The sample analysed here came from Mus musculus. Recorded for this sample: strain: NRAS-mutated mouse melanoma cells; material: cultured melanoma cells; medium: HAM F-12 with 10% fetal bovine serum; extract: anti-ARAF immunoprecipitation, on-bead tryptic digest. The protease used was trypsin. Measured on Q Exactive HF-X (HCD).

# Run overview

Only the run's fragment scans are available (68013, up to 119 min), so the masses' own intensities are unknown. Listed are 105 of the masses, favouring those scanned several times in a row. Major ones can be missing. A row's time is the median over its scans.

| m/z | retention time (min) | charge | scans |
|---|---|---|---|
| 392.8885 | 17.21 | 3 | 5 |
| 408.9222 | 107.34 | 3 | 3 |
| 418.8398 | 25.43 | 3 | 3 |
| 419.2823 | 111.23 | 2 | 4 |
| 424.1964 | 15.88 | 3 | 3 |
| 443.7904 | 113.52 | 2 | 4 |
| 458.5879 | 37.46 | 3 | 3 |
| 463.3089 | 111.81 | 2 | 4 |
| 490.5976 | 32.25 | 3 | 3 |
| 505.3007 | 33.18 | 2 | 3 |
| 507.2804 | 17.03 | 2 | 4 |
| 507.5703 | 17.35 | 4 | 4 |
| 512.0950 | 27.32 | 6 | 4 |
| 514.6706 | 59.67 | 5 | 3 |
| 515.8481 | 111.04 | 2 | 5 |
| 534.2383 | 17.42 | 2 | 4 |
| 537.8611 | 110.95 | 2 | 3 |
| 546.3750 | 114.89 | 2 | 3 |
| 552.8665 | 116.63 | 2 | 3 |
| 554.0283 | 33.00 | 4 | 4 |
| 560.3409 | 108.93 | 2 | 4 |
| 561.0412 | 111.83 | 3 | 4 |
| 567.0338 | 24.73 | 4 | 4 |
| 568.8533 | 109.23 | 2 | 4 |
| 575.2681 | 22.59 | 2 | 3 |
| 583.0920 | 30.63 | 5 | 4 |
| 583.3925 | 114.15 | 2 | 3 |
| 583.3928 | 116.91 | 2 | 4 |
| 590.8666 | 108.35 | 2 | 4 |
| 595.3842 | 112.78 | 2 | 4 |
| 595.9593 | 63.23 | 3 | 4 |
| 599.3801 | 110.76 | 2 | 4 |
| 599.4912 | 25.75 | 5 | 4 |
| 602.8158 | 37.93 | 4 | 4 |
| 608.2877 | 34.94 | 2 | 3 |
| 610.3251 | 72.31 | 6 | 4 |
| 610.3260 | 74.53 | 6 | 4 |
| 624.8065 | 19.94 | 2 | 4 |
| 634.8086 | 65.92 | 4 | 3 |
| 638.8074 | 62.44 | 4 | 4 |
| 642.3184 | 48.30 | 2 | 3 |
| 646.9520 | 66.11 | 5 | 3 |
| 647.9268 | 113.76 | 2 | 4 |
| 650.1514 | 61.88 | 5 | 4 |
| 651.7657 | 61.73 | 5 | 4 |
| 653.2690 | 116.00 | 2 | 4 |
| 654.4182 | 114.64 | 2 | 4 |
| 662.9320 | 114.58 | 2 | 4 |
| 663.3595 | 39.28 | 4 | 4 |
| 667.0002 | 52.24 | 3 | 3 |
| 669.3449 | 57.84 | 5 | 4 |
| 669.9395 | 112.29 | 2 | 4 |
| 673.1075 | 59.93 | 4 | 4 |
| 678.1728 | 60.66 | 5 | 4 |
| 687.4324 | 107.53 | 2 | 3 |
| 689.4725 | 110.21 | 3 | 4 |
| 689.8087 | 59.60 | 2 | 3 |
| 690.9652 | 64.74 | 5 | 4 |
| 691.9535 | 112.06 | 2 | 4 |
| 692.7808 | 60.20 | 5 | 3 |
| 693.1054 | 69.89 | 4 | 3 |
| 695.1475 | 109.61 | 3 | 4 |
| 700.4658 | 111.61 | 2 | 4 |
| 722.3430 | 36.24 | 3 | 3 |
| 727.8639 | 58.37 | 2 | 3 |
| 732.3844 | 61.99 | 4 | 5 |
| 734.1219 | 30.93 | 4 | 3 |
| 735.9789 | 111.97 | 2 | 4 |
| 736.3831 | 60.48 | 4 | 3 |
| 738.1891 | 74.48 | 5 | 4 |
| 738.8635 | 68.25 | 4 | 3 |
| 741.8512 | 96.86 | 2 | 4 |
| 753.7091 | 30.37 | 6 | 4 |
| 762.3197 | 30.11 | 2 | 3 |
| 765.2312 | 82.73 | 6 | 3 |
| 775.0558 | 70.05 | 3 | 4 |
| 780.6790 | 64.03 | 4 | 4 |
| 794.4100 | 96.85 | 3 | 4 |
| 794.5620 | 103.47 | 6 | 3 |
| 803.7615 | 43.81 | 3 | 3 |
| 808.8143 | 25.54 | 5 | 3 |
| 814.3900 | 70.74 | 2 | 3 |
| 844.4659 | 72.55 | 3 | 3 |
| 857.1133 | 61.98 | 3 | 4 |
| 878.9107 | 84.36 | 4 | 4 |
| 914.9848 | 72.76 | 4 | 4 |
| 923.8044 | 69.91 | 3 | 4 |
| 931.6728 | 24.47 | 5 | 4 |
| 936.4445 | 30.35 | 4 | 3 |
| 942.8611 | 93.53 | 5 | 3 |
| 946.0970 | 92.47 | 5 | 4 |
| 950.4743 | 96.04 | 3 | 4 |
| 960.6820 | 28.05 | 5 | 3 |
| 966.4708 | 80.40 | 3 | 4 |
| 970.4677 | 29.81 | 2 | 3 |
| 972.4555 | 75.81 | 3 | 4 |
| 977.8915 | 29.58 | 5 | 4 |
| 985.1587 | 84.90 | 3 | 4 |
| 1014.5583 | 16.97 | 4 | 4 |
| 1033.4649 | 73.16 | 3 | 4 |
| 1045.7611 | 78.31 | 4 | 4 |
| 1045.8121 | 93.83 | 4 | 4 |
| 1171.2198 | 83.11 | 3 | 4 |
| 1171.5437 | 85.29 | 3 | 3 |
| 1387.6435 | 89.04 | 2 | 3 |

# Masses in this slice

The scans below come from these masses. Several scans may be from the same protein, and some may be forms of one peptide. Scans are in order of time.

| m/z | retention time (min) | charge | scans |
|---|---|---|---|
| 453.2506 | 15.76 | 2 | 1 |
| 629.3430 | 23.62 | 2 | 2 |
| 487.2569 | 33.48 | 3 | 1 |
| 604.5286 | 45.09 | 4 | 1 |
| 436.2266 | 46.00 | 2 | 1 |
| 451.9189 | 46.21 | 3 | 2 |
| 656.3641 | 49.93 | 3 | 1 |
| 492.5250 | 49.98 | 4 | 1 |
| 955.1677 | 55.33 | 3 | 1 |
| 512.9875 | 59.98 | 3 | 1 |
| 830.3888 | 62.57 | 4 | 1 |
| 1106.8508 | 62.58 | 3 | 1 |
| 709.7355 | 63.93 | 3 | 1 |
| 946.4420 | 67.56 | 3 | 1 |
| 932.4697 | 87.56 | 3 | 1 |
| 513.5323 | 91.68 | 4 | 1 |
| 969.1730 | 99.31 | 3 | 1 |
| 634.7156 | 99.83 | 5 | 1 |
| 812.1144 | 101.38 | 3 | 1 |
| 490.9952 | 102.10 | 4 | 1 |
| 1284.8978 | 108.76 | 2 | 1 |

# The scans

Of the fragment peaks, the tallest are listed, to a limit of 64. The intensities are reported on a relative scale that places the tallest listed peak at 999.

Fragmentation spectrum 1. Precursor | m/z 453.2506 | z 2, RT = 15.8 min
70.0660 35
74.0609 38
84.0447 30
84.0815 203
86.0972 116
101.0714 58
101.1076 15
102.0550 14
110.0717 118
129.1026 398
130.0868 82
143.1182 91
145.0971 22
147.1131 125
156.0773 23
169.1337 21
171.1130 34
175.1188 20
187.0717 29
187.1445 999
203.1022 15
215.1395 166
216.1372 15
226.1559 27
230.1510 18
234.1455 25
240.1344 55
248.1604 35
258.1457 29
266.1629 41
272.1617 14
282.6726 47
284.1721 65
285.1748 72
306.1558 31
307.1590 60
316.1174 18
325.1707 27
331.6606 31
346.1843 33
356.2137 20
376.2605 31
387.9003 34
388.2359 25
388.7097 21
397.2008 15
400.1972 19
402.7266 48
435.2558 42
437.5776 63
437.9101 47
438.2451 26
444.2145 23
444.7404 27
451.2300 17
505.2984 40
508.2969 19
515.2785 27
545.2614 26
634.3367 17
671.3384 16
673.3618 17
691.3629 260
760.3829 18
Interpreted peaks: a1 = 74.0609, imm(E-H2O) = 84.0447, imm(K-NH3) = 84.0815, imm(L/I) = 86.0972, imm(K) = 101.1076, imm(E) = 102.0550, y1-H2O = 129.1026, y1-NH3 = 130.0868, int LG-CO = 143.1182, y1 = 147.1131, int LG = 171.1130, int GE = 187.0717, a2 = 187.1445, b2 = 215.1395, y2-H2O = 230.1510, int EK-H2O = 240.1344, y2 = 248.1604, int EK = 258.1457, b3 = 272.1617, y6²⁺ = 346.1843, y3 = 376.2605, y7²⁺ = 402.7266, parent-NH3²⁺ = 444.7404, y4 = 505.2984, y5 = 634.3367, y6 = 691.3629
Rank 1: TLGEEKTK (99%)

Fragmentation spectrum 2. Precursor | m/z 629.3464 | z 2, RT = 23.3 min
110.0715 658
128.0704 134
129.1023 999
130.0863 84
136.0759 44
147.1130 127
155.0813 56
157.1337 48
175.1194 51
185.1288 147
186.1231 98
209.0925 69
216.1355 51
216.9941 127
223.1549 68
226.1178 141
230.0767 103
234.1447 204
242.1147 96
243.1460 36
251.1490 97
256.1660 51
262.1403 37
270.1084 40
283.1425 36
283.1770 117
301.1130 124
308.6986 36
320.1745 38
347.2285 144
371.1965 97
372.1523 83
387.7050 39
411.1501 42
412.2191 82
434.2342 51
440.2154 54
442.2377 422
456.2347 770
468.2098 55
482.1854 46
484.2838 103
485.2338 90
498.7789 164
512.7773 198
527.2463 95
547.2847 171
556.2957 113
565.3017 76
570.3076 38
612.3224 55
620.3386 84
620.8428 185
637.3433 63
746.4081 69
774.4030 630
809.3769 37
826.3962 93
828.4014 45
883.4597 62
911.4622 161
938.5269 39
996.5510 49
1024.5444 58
Interpreted peaks: imm(H) = 110.0715, y1-H2O = 129.1023, y1-NH3 = 130.0863, imm(Y) = 136.0759, y1 = 147.1130, y2-H2O = 216.1355, int HI-CO = 223.1549, y2 = 234.1447, int HI = 251.1490, b2 = 320.1745, y3 = 347.2285, b6²⁺ = 387.7050, b7²⁺ = 456.2347, y4 = 484.2838, b8²⁺ = 512.7773, b9-H2O²⁺ = 547.2847, b9²⁺ = 556.2957, parent-H2O²⁺ = 620.3386, b5 = 637.3433, a6 = 746.4081, b6 = 774.4030, b7 = 911.4622, y8 = 938.5269, a8 = 996.5510, b8 = 1024.5444
Rank 1: YRGLFHHISK (99%)

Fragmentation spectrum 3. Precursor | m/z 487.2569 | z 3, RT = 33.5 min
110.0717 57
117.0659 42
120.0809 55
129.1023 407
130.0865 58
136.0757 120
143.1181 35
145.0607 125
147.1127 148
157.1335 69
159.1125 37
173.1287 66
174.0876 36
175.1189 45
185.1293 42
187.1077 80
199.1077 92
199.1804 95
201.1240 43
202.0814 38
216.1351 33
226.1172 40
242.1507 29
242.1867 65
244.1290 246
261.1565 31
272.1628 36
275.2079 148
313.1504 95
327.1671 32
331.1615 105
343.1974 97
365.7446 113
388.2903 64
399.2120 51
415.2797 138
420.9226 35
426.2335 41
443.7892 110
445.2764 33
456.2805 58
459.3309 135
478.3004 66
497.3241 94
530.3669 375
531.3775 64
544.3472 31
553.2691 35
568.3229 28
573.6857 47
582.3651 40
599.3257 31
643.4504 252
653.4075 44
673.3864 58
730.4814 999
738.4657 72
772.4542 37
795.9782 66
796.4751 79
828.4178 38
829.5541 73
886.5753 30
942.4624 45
Interpreted peaks: y1-H2O = 129.1023, y1-NH3 = 130.0865, imm(Y) = 136.0757, y1 = 147.1127, a2 = 157.1335, b2 = 185.1293, b3 = 242.1507, y4 = 497.3241, y9²⁺ = 553.2691, y7 = 828.4178, y8 = 942.4624
Rank 1: IAGLYNDSEPPRK (90%)
Probably mixed in: SGVSLAALKK (2+), giving b2 = 145.0607, b3 = 244.1290, y2 = 275.2079, b4 = 331.1615, y3 = 388.2903, y4 = 459.3309, y5 = 530.3669, y6 = 643.4504, y7 = 730.4814, y8 = 829.5541, y9 = 886.5753

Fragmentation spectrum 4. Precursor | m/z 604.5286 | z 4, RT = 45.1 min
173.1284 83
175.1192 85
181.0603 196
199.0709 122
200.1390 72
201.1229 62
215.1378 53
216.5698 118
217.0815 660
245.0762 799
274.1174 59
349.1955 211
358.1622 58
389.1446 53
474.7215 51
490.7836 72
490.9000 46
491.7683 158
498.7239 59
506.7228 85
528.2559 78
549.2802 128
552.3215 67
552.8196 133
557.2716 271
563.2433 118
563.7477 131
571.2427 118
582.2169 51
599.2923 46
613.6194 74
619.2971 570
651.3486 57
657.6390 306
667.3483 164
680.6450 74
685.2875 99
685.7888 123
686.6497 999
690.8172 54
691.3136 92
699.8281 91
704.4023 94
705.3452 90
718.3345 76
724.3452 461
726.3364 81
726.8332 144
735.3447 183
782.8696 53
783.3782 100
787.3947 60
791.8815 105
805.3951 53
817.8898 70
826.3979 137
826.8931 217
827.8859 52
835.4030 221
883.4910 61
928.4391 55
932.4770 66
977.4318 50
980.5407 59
Interpreted peaks: int LS-CO = 173.1284, y1 = 175.1192, int LS = 201.1229, a2 = 217.0815, b2 = 245.0762, int WS = 274.1174, y5²⁺ = 349.1955, b3 = 358.1622, int SDW = 389.1446, y7²⁺ = 491.7683, y13³⁺ = 528.2559, y8²⁺ = 549.2802, y14³⁺ = 557.2716, y15³⁺ = 619.2971, y16³⁺ = 657.6390, y17³⁺ = 686.6497, y11-H2O²⁺ = 690.8172, y11-NH3²⁺ = 691.3136, y11²⁺ = 699.8281, y18³⁺ = 724.3452, y12-H2O²⁺ = 726.3364, y12-NH3²⁺ = 726.8332, y12²⁺ = 735.3447, y13-NH3²⁺ = 783.3782, y13²⁺ = 791.8815, y14-H2O²⁺ = 826.3979, y14-NH3²⁺ = 826.8931, y14²⁺ = 835.4030, y15²⁺ = 928.4391
Rank 1: DELSDWSLAGEDDRETRHQR (99%)

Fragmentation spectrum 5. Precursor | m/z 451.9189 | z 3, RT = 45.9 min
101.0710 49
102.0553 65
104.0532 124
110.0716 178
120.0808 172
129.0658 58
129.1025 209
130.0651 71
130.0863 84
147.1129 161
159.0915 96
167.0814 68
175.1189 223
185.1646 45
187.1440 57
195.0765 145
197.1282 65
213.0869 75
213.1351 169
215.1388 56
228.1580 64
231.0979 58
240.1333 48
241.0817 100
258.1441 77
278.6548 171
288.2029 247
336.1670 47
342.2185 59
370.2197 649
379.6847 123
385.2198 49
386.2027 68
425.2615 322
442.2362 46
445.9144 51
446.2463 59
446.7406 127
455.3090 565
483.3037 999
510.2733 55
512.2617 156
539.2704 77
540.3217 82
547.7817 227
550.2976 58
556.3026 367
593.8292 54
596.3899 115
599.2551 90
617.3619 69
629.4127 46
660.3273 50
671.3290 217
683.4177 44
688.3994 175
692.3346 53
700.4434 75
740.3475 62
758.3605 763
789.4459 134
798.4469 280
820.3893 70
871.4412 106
Interpreted peaks: imm(M) = 104.0532, imm(H) = 110.0716, b2-NH3²⁺ = 120.0808, y1 = 175.1189, y3²⁺ = 213.1351, y4²⁺ = 278.6548, y2 = 288.2029, y5²⁺ = 336.1670, b3 = 370.2197, y6²⁺ = 379.6847, y3 = 425.2615, parent-H2O³⁺ = 445.9144, parent-NH3³⁺ = 446.2463, a4 = 455.3090, b4 = 483.3037, y4-NH3 = 539.2704, y4 = 556.3026, b5 = 596.3899, y5 = 671.3290, b6 = 683.4177, y6-H2O = 740.3475, y6 = 758.3605, b7 = 798.4469, y7 = 871.4412
Rank 1: RVNILSDMHLR (99%)

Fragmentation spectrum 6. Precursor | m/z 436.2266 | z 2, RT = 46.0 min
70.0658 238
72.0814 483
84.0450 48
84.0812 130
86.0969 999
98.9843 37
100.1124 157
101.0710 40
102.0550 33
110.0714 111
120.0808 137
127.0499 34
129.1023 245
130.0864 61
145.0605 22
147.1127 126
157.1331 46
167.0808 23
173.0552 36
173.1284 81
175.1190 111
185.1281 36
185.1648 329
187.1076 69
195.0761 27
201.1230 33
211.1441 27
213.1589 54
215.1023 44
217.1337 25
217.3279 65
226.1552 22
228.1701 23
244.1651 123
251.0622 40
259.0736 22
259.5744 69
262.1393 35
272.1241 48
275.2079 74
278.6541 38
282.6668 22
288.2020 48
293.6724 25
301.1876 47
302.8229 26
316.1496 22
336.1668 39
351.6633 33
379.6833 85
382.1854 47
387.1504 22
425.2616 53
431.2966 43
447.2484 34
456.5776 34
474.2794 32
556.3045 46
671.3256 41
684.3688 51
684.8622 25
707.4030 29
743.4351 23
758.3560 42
Relative to scan 5, this peptide measures about 482.30 Da lighter. Recurring here: that scan's y2, y3, y4, y4²⁺, y5, y5²⁺, y6 and y6²⁺. Moved by the same mass: scan 5's b6 to 201.1230 (b2 here), b7 to 316.1496 (b3 here).
Interpreted peaks: imm(L/I) = 86.0969, imm(H) = 110.0714, a2 = 173.1284, y1 = 175.1190, b2 = 201.1230, y4²⁺ = 278.6541, y2 = 288.2020, b3 = 316.1496, y5²⁺ = 336.1668, y6²⁺ = 379.6833, y3 = 425.2616, y4 = 556.3045, y5 = 671.3256, y6 = 758.3560
Rank 1: LSDMHLR (85%)

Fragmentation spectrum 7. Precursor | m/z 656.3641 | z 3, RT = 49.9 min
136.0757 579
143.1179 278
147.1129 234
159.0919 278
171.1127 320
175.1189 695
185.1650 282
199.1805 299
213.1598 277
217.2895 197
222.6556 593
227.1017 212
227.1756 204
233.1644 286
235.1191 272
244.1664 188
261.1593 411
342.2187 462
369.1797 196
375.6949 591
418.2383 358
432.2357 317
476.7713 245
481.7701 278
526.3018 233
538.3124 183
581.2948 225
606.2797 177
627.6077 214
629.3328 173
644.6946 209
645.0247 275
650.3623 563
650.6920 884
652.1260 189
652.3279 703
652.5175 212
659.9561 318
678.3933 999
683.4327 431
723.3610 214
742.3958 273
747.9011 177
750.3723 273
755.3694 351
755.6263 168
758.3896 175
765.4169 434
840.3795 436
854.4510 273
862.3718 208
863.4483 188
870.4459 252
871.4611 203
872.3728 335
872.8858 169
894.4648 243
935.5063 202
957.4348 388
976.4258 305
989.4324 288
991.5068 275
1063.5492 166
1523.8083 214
Interpreted peaks: y1 = 175.1189, y3²⁺ = 222.6556, parent-H2O³⁺ = 650.3623, parent-NH3³⁺ = 650.6920, y6-NH3 = 742.3958, b7 = 755.3694, b8 = 854.4510, y7-NH3 = 870.4459, b14 = 1523.8083
Rank 1: QQAREAAVLLQAEDRLR (90%)

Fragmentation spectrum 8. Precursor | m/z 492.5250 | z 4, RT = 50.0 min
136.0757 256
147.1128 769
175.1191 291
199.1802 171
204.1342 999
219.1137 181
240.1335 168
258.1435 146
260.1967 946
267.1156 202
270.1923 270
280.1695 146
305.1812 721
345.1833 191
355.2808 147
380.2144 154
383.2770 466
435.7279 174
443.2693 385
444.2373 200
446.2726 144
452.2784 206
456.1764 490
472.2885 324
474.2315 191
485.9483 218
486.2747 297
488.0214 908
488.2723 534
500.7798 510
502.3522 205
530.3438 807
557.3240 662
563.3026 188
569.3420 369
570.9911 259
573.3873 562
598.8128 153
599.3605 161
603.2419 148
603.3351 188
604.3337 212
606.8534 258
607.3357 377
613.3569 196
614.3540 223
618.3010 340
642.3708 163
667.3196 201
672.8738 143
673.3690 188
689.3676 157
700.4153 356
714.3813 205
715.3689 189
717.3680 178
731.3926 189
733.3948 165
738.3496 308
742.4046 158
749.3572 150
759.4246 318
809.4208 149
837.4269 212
Interpreted peaks: y1 = 175.1191, y2-H2O = 270.1923, y4²⁺ = 280.1695, y6²⁺ = 380.2144, y7-NH3²⁺ = 435.7279, y7²⁺ = 444.2373, parent-H2O⁴⁺ = 488.0214, parent-NH3⁴⁺ = 488.2723, y8²⁺ = 500.7798, y9²⁺ = 557.3240, y15³⁺ = 570.9911, y10²⁺ = 606.8534, y11²⁺ = 642.3708, b6-NH3 = 667.3196, b7-NH3 = 738.3496, y13²⁺ = 742.4046, y6 = 759.4246, b8-NH3 = 837.4269
Rank 1: QQAREAAVLLQAEDRLR (99%)

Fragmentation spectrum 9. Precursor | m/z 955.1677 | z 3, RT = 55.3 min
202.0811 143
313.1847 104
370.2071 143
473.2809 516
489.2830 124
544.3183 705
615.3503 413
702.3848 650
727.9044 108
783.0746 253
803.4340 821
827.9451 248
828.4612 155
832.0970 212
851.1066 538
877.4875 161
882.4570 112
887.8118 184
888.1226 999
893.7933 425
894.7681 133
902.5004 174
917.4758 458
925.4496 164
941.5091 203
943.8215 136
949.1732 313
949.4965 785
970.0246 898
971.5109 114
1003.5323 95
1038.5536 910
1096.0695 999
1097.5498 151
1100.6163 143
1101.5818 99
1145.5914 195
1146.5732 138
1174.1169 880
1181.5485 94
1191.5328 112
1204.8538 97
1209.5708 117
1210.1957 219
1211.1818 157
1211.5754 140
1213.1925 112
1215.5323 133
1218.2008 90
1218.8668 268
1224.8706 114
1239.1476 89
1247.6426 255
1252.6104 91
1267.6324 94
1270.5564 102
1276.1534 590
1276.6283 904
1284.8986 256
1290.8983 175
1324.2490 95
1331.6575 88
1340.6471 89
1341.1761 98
Interpreted peaks: b3 = 313.1847, b4 = 370.2071, y13²⁺ = 727.9044, y15²⁺ = 827.9451, y24³⁺ = 851.1066, y16²⁺ = 877.4875, y25³⁺ = 893.7933, y26³⁺ = 917.4758, b9 = 925.4496, y17²⁺ = 941.5091, parent-H2O³⁺ = 949.1732, parent-NH3³⁺ = 949.4965, y18²⁺ = 970.0246, y19²⁺ = 1038.5536, y20²⁺ = 1096.0695, y21²⁺ = 1145.5914, y22²⁺ = 1174.1169, y23-NH3²⁺ = 1239.1476, y23²⁺ = 1247.6426, y24-NH3²⁺ = 1267.6324, y24²⁺ = 1276.1534, y25-NH3²⁺ = 1331.6575
Rank 1: LAQGFGVDHGQVAEQSAGVLQLRQQAR (90%)

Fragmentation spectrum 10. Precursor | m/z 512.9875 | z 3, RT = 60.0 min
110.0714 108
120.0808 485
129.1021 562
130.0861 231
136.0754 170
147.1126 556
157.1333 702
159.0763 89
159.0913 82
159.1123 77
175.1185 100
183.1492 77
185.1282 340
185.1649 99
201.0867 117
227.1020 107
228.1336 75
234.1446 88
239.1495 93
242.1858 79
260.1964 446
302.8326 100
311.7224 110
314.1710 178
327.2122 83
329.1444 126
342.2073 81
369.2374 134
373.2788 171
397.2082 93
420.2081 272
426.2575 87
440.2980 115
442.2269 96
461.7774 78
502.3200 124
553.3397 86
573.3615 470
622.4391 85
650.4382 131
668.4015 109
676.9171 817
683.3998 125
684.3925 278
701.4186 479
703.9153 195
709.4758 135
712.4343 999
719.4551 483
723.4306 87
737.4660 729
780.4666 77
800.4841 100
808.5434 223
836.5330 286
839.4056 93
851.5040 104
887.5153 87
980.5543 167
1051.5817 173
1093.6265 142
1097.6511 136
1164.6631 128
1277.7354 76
Interpreted peaks: y1-H2O = 129.1021, y1-NH3 = 130.0861, y1 = 147.1126, a2 = 157.1333, b2 = 185.1282, int AE = 201.0867, int VQ = 228.1336, y2-H2O = 242.1858, y2 = 260.1964, int AEI = 314.1710, int AVR = 327.2122, int QAE = 329.1444, y6-H2O²⁺ = 342.2073, b7²⁺ = 369.2374, y3 = 373.2788, b4 = 440.2980, int QAEI = 442.2269, y4 = 502.3200, y5 = 573.3615, a6 = 622.4391, b6 = 650.4382, y12-NH3²⁺ = 668.4015, y12²⁺ = 676.9171, y6-H2O = 683.3998, y6-NH3 = 684.3925, y6 = 701.4186, y13-NH3²⁺ = 703.9153, a7 = 709.4758, y13²⁺ = 712.4343, b7-H2O = 719.4551, b7 = 737.4660, y7 = 800.4841, a8 = 808.5434, b8 = 836.5330, y8 = 887.5153, y10 = 1097.6511, b11 = 1164.6631
Rank 1: LAVRPLSVQAEILK (99%)

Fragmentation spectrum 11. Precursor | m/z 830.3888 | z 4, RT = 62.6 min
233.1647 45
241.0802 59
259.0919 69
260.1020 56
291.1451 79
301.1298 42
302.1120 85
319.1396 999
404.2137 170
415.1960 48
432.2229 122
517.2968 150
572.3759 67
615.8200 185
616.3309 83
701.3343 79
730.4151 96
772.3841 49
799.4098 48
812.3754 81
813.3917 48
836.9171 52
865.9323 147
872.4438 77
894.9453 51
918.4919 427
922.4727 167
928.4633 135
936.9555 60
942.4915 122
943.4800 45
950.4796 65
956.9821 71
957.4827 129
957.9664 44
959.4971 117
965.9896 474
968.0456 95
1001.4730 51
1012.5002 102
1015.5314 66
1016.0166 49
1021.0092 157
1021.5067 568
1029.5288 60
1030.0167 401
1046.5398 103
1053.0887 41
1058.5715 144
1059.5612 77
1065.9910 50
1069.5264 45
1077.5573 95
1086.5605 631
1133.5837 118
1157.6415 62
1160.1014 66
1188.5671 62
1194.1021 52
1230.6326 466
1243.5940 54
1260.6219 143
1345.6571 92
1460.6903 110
Interpreted peaks: y5 = 572.3759, y13²⁺ = 772.3841, b7 = 799.4098, y14²⁺ = 836.9171, y15²⁺ = 872.4438, b8 = 928.4633, y16²⁺ = 936.9555, y8-NH3 = 942.4915, y8 = 959.4971, y17²⁺ = 1001.4730, y9 = 1058.5715, y18²⁺ = 1065.9910, y10 = 1157.6415, b10 = 1188.5671
Rank 1: IKAEVEEEMEEEEAEEEQVVEEEPTVKK (90%)

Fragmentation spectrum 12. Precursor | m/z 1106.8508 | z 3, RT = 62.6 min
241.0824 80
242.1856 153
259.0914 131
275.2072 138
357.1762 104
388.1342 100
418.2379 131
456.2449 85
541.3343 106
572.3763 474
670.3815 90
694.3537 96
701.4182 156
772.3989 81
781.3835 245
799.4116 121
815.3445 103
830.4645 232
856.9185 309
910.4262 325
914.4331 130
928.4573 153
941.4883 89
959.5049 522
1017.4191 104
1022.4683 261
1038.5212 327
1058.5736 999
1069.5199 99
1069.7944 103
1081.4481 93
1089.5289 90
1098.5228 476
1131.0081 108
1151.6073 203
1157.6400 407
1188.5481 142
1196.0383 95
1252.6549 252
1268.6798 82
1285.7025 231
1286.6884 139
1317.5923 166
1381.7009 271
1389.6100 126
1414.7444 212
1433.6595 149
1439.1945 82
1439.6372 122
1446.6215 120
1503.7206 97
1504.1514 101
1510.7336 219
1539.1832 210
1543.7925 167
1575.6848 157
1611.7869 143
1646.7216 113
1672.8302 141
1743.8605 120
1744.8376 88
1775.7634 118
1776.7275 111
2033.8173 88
The same neutral mass as scan 11, at another charge and at about the same time. The peaks in common include that scan's b7, b8, b10, y5, y8, y9, y10 and y13²⁺.
Interpreted peaks: int EE-H2O = 241.0824, b2 = 242.1856, int EE = 259.0914, y2 = 275.2072, int EQV = 357.1762, int EEE = 388.1342, int EQVV = 456.2449, b5 = 541.3343, y5 = 572.3763, b6 = 670.3815, y6 = 701.4182, y13²⁺ = 772.3989, b7 = 799.4116, b14-NH3²⁺ = 815.3445, y7 = 830.4645, b8 = 928.4573, y8-H2O = 941.4883, y8 = 959.5049, b17²⁺ = 1017.4191, y9 = 1058.5736, b18²⁺ = 1081.4481, y10 = 1157.6400, b10 = 1188.5481, y20²⁺ = 1196.0383, y11-NH3 = 1268.6798, y11 = 1285.7025, b11 = 1317.5923, y23²⁺ = 1389.6100, y12 = 1414.7444, b12 = 1446.6215, y26²⁺ = 1539.1832, y13 = 1543.7925, b13 = 1575.6848, b14 = 1646.7216, y14 = 1672.8302, y15 = 1743.8605, b15 = 1775.7634, b17 = 2033.8173
Rank 1: IKAEVEEEMEEEEAEEEQVVEEEPTVKK (99%)
Probably mixed in: GLSEDTTEETLKESFEGSVR (2+), giving y4 = 418.2379, y6 = 694.3537, y7 = 781.3835, y8 = 910.4262, y9 = 1038.5212, y10 = 1151.6073, y11 = 1252.6549, y12 = 1381.7009, b13 = 1433.6595, y13 = 1510.7336, y14 = 1611.7869

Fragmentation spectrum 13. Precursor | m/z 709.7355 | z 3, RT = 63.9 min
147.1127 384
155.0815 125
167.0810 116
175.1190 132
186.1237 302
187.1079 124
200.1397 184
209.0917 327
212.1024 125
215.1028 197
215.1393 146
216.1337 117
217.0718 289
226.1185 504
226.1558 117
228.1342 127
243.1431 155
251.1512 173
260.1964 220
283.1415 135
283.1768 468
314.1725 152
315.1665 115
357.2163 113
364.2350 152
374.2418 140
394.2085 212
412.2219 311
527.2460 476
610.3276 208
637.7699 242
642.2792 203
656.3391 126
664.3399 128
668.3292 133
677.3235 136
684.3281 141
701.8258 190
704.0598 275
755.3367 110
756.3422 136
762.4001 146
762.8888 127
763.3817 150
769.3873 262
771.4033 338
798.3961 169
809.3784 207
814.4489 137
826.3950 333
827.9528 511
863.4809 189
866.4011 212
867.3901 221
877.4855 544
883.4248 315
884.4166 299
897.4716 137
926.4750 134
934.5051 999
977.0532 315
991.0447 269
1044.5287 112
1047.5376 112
Interpreted peaks: y1 = 147.1127, y2 = 260.1964, y3-NH3 = 357.2163, y3 = 374.2418, b11²⁺ = 664.3399, parent-NH3³⁺ = 704.0598, b13-H2O²⁺ = 762.4001, b13-NH3²⁺ = 762.8888, b13²⁺ = 771.4033, b14²⁺ = 827.9528, b15²⁺ = 877.4855, b16²⁺ = 934.5051, y17-H2O²⁺ = 977.0532, b17²⁺ = 991.0447
Rank 1: RWSIVSSPEREITLVNLK (90%)

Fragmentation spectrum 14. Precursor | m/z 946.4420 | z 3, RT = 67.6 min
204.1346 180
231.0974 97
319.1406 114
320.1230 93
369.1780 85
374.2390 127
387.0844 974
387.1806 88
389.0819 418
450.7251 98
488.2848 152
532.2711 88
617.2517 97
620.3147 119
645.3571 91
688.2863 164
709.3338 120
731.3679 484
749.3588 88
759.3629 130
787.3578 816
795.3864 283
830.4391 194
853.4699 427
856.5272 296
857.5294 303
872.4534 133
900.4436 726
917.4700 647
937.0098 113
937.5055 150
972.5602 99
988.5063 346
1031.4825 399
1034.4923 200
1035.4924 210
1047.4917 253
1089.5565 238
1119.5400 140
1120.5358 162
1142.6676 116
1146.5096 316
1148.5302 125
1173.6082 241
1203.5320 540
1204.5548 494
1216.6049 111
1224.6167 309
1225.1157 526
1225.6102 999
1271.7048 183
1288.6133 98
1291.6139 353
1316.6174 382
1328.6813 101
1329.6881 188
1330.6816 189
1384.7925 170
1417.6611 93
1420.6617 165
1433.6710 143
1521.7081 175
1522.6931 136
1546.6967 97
Interpreted peaks: y2 = 204.1346, int TE = 231.0974, y4 = 374.2390, b8²⁺ = 450.7251, y5 = 488.2848, b5 = 617.2517, b6 = 688.2863, b13²⁺ = 709.3338, y7 = 731.3679, a7 = 759.3629, b7 = 787.3578, y8 = 830.4391, a8 = 872.4534, b8 = 900.4436, y9 = 917.4700, y10 = 988.5063, b9 = 1031.4825, y11 = 1089.5565, b10 = 1146.5096, b11 = 1203.5320, a12 = 1288.6133, y13 = 1291.6139, b12 = 1316.6174, b13 = 1417.6611, y14 = 1420.6617, y15 = 1521.7081, b14 = 1546.6967
Rank 1: RTDEDAVLMDGLTESDTASVNENGLGK (99%)

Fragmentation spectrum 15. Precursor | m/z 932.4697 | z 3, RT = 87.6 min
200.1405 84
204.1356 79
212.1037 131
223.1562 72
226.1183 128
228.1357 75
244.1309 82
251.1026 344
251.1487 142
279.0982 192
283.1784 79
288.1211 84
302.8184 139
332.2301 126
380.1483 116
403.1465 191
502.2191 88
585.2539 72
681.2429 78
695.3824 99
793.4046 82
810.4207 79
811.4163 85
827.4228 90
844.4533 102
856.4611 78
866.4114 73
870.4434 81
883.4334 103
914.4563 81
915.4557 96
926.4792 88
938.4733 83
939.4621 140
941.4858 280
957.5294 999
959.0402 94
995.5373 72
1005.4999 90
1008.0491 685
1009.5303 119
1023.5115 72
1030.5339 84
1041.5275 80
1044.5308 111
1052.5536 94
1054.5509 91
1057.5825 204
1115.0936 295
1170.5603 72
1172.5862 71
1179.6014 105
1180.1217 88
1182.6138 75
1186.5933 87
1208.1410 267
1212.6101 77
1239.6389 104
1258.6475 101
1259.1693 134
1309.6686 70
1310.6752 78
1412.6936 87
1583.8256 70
Interpreted peaks: y2 = 204.1356, a2 = 251.1026, b2 = 279.0982, int TGE = 288.1211, y3 = 332.2301, b3 = 380.1483, int TGED = 403.1465, b6 = 681.2429, y9-H2O = 856.4611, y18²⁺ = 957.5294, y19²⁺ = 1008.0491, y20²⁺ = 1057.5825, y21²⁺ = 1115.0936, y22²⁺ = 1179.6014, y23²⁺ = 1208.1410, y24²⁺ = 1258.6475
Rank 1: DYTGEDVTPENFLAVLRGDAEAVKGK picked at isotope +1 (90%)

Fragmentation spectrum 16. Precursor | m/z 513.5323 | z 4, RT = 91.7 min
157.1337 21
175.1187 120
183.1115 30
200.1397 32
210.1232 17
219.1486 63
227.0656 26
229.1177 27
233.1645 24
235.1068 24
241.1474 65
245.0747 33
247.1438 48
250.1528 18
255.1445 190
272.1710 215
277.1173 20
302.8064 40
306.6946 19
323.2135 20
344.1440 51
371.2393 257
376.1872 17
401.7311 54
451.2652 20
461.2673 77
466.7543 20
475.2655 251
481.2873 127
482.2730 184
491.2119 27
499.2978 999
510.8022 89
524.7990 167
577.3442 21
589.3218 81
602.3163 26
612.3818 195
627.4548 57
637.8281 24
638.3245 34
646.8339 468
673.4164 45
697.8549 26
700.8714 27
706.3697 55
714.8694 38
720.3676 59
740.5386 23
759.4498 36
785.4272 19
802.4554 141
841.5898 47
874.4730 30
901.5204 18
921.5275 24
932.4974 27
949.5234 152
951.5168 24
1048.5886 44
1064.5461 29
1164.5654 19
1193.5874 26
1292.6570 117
Interpreted peaks: y1 = 175.1187, b2-NH3 = 183.1115, b2 = 200.1397, int FV-CO = 219.1486, int ED-H2O = 227.0656, int VE = 229.1177, int ED = 245.0747, int FV = 247.1438, y4²⁺ = 250.1528, y2-NH3 = 255.1445, y2 = 272.1710, int EF = 277.1173, y5²⁺ = 306.6946, int VED = 344.1440, y3 = 371.2393, int EFV = 376.1872, b7²⁺ = 401.7311, b8-NH3²⁺ = 466.7543, b8²⁺ = 475.2655, y4-H2O = 481.2873, y4-NH3 = 482.2730, int FVED = 491.2119, y4 = 499.2978, b9²⁺ = 524.7990, b10²⁺ = 589.3218, y5 = 612.3818, b11-H2O²⁺ = 637.8281, b11-NH3²⁺ = 638.3245, b11²⁺ = 646.8339, b6 = 673.4164, b12²⁺ = 720.3676, y6 = 759.4498, b7-NH3 = 785.4272, b7 = 802.4554, y7 = 874.4730, a8 = 921.5275, b8-NH3 = 932.4974, b8 = 949.5234, b9 = 1048.5886, b11 = 1292.6570
Rank 1: KARGFLEFVEDFIQVPR (99%)

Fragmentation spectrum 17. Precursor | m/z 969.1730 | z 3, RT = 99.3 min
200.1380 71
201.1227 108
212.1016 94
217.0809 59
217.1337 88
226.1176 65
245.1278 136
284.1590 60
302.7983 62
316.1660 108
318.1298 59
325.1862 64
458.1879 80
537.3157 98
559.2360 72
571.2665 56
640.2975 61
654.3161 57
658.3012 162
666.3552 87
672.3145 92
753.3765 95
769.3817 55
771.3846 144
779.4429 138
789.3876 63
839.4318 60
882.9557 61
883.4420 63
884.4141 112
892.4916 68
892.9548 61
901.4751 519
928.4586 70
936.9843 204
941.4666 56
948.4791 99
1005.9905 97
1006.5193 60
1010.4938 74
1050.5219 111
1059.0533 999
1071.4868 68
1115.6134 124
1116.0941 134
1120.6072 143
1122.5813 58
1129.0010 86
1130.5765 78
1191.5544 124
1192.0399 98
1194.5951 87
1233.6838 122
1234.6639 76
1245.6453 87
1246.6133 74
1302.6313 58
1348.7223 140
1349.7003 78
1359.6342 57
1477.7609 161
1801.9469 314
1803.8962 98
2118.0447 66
Interpreted peaks: b2 = 201.1227, int PN = 212.1016, int TD = 217.0809, y3-NH3²⁺ = 217.1337, int PF = 245.1278, b3-H2O = 284.1590, int PFA = 316.1660, int TTD = 318.1298, int PNL = 325.1862, y4 = 537.3157, b7-H2O = 658.3012, y5 = 666.3552, b8-H2O = 771.3846, y6 = 779.4429, b8 = 789.3876, y15-NH3²⁺ = 892.9548, y15²⁺ = 901.4751, y16²⁺ = 936.9843, y18-NH3²⁺ = 1050.5219, y18²⁺ = 1059.0533, y19²⁺ = 1115.6134, y9 = 1120.6072, y10 = 1233.6838, y11 = 1348.7223, y12 = 1477.7609, y15 = 1801.9469
Rank 1: VTTDTGTIPFAPNLEDINNILESKFR (90%)

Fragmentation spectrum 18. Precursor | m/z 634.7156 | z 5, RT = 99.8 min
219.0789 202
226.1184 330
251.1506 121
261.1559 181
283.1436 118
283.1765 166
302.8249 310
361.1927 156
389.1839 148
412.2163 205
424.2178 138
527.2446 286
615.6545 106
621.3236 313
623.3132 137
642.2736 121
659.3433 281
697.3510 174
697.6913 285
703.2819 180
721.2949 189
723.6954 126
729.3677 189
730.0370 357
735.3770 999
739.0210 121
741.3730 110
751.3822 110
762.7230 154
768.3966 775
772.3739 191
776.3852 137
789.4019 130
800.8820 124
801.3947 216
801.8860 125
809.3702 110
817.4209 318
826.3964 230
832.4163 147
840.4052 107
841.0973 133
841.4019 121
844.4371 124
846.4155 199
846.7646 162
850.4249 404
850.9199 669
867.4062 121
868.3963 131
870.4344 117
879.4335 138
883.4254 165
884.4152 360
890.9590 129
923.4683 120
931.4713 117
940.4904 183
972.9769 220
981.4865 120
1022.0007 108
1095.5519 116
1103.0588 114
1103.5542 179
Interpreted peaks: -
Rank 1: not identified

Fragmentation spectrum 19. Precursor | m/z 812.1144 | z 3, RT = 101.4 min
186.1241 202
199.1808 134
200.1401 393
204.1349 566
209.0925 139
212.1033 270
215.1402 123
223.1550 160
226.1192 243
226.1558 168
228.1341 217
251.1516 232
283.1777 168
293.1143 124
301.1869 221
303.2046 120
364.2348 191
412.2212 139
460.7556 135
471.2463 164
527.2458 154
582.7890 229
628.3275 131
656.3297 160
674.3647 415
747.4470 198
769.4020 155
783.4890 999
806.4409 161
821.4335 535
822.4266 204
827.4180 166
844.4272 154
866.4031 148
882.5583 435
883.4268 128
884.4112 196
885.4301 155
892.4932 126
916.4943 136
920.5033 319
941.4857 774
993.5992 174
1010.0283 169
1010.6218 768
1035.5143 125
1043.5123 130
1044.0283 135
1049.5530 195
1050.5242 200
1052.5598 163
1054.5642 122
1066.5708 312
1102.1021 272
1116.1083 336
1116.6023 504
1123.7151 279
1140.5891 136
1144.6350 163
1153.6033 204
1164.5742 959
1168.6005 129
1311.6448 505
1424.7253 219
Interpreted peaks: y2-H2O = 186.1241, int QV-CO = 200.1401, y2 = 204.1349, int QV = 228.1341, y3 = 303.2046, b8²⁺ = 460.7556, b10²⁺ = 582.7890, b11²⁺ = 656.3297, b6 = 674.3647, y7 = 783.4890, parent-NH3³⁺ = 806.4409, b7 = 821.4335, y8 = 882.5583, b8 = 920.5033, y9-NH3 = 993.5992, b17²⁺ = 1010.0283, y9 = 1010.6218, b9 = 1049.5530, b18²⁺ = 1066.5708, b19²⁺ = 1116.1083, b19²⁺ isotope = 1116.6023, y10 = 1123.7151, b10 = 1164.5742, b11 = 1311.6448, b12 = 1424.7253
Rank 1: ARGFLEFVEDFIQVPRNLVGK (99%)

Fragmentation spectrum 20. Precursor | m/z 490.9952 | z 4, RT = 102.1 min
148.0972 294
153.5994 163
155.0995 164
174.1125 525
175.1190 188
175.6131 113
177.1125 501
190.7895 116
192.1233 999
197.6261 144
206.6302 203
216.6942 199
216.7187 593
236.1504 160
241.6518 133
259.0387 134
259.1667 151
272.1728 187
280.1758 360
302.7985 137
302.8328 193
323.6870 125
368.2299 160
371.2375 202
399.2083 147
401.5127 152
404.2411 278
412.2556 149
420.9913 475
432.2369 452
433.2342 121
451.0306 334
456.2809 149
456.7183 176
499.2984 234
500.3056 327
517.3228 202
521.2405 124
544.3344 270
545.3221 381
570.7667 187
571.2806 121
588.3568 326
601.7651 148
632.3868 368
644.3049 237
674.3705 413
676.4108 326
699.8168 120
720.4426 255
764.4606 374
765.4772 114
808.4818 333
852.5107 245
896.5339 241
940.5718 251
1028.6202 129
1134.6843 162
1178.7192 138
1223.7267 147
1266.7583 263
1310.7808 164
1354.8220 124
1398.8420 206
Relative to scan 16, this peptide measures about 90.15 Da lighter. Shared peaks include scan 16's y1, y2, y3 and y4. Moved by the same mass, divided by the ion's charge: scan 16's b11²⁺ to 601.7651 (b10²⁺ here).
Interpreted peaks: y1 = 175.1190, y2 = 272.1728, y3 = 371.2375, a4 = 404.2411, b4 = 432.2369, y7²⁺ = 456.7183, y4 = 499.2984, a5 = 517.3228, y8²⁺ = 521.2405, b5 = 545.3221, y9²⁺ = 570.7667, b10²⁺ = 601.7651, y10²⁺ = 644.3049, b6 = 674.3705, y11-H2O²⁺ = 699.8168
Rank 1: ARGFLEFVEDFIQVPR and a calcium ion in place of two protons (+37.947 Da), position not fixed by the fragments (90%)

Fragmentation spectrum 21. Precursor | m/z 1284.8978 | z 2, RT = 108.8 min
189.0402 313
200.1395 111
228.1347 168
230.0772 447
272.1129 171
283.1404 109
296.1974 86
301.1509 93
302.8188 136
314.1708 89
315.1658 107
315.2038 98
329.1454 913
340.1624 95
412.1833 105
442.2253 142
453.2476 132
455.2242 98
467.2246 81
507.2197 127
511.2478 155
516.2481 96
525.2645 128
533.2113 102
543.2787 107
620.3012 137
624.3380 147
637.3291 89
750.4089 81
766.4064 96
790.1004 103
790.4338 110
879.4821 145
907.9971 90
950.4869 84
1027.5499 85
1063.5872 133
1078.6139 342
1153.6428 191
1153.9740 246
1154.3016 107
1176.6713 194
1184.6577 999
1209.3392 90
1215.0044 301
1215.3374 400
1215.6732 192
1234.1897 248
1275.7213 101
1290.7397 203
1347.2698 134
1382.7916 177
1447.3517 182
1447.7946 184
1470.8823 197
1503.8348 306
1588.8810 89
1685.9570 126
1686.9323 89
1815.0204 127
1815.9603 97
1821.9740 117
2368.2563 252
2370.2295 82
Interpreted peaks: -
Rank 1: unidentified

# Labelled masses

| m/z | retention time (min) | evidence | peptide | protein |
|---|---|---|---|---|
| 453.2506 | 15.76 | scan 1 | TLGEEKTK | Fxr1 |
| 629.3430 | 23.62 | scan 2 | YRGLFHHISK | Mlycd |
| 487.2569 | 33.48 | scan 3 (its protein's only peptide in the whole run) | IAGLYNDSEPPRK | Sgf29 (rests on one peptide) |
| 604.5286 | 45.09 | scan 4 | DELSDWSLAGEDDRETRHQR | Fxr1 |
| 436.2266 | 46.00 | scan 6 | LSDMHLR | Fxr1 |
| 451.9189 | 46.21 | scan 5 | RVNILSDMHLR | Fxr1 |
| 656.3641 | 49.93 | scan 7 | QQAREAAVLLQAEDRLR | Mlycd |
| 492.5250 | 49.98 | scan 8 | QQAREAAVLLQAEDRLR | Mlycd |
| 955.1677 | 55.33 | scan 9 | LAQGFGVDHGQVAEQSAGVLQLRQQAR | Mlycd |
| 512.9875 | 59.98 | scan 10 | LAVRPLSVQAEILK | Ptpn13 |
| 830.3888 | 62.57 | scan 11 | IKAEVEEEMEEEEAEEEQVVEEEPTVKK | Nop58 |
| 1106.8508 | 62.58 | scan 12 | IKAEVEEEMEEEEAEEEQVVEEEPTVKK | Nop58 |
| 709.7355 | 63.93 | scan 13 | RWSIVSSPEREITLVNLK | Ptpn13 |
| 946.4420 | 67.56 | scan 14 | RTDEDAVLMDGLTESDTASVNENGLGK | a variant or close relative of Fxr1 |
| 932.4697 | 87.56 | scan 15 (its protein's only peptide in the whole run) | DYTGEDVTPENFLAVLRGDAEAVKGK picked at isotope +1 | Lgmn (rests on one peptide) |
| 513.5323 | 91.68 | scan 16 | KARGFLEFVEDFIQVPR | Fxr1 |
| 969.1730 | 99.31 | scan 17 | VTTDTGTIPFAPNLEDINNILESKFR | Cobll1 |
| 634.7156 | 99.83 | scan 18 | no label | - |
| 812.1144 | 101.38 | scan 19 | ARGFLEFVEDFIQVPRNLVGK | Fxr1 |
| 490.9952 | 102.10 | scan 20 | ARGFLEFVEDFIQVPR plus a calcium ion in place of two protons (+37.947 Da), site not determined | Fxr1 |
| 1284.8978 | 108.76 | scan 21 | no label | - |

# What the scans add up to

- Scans 1, 4, 5, 6, 14, 16, 19 and 20: 8 peptides of RNA-binding protein FXR1 (Fxr1, Q61584) or of its close relatives.
- Scans 2, 7, 8 and 9: 3 peptides of Malonyl-CoA decarboxylase, mitochondrial (Mlycd, Q99J39). These scans cover residues 90-129 and 136-145 of its 492 residues.
- Scans 10 and 13: 2 peptides of Tyrosine-protein phosphatase non-receptor type 13 (Ptpn13, Q64512). These scans cover residues 913-926 and 1071-1088 of its 2453 residues.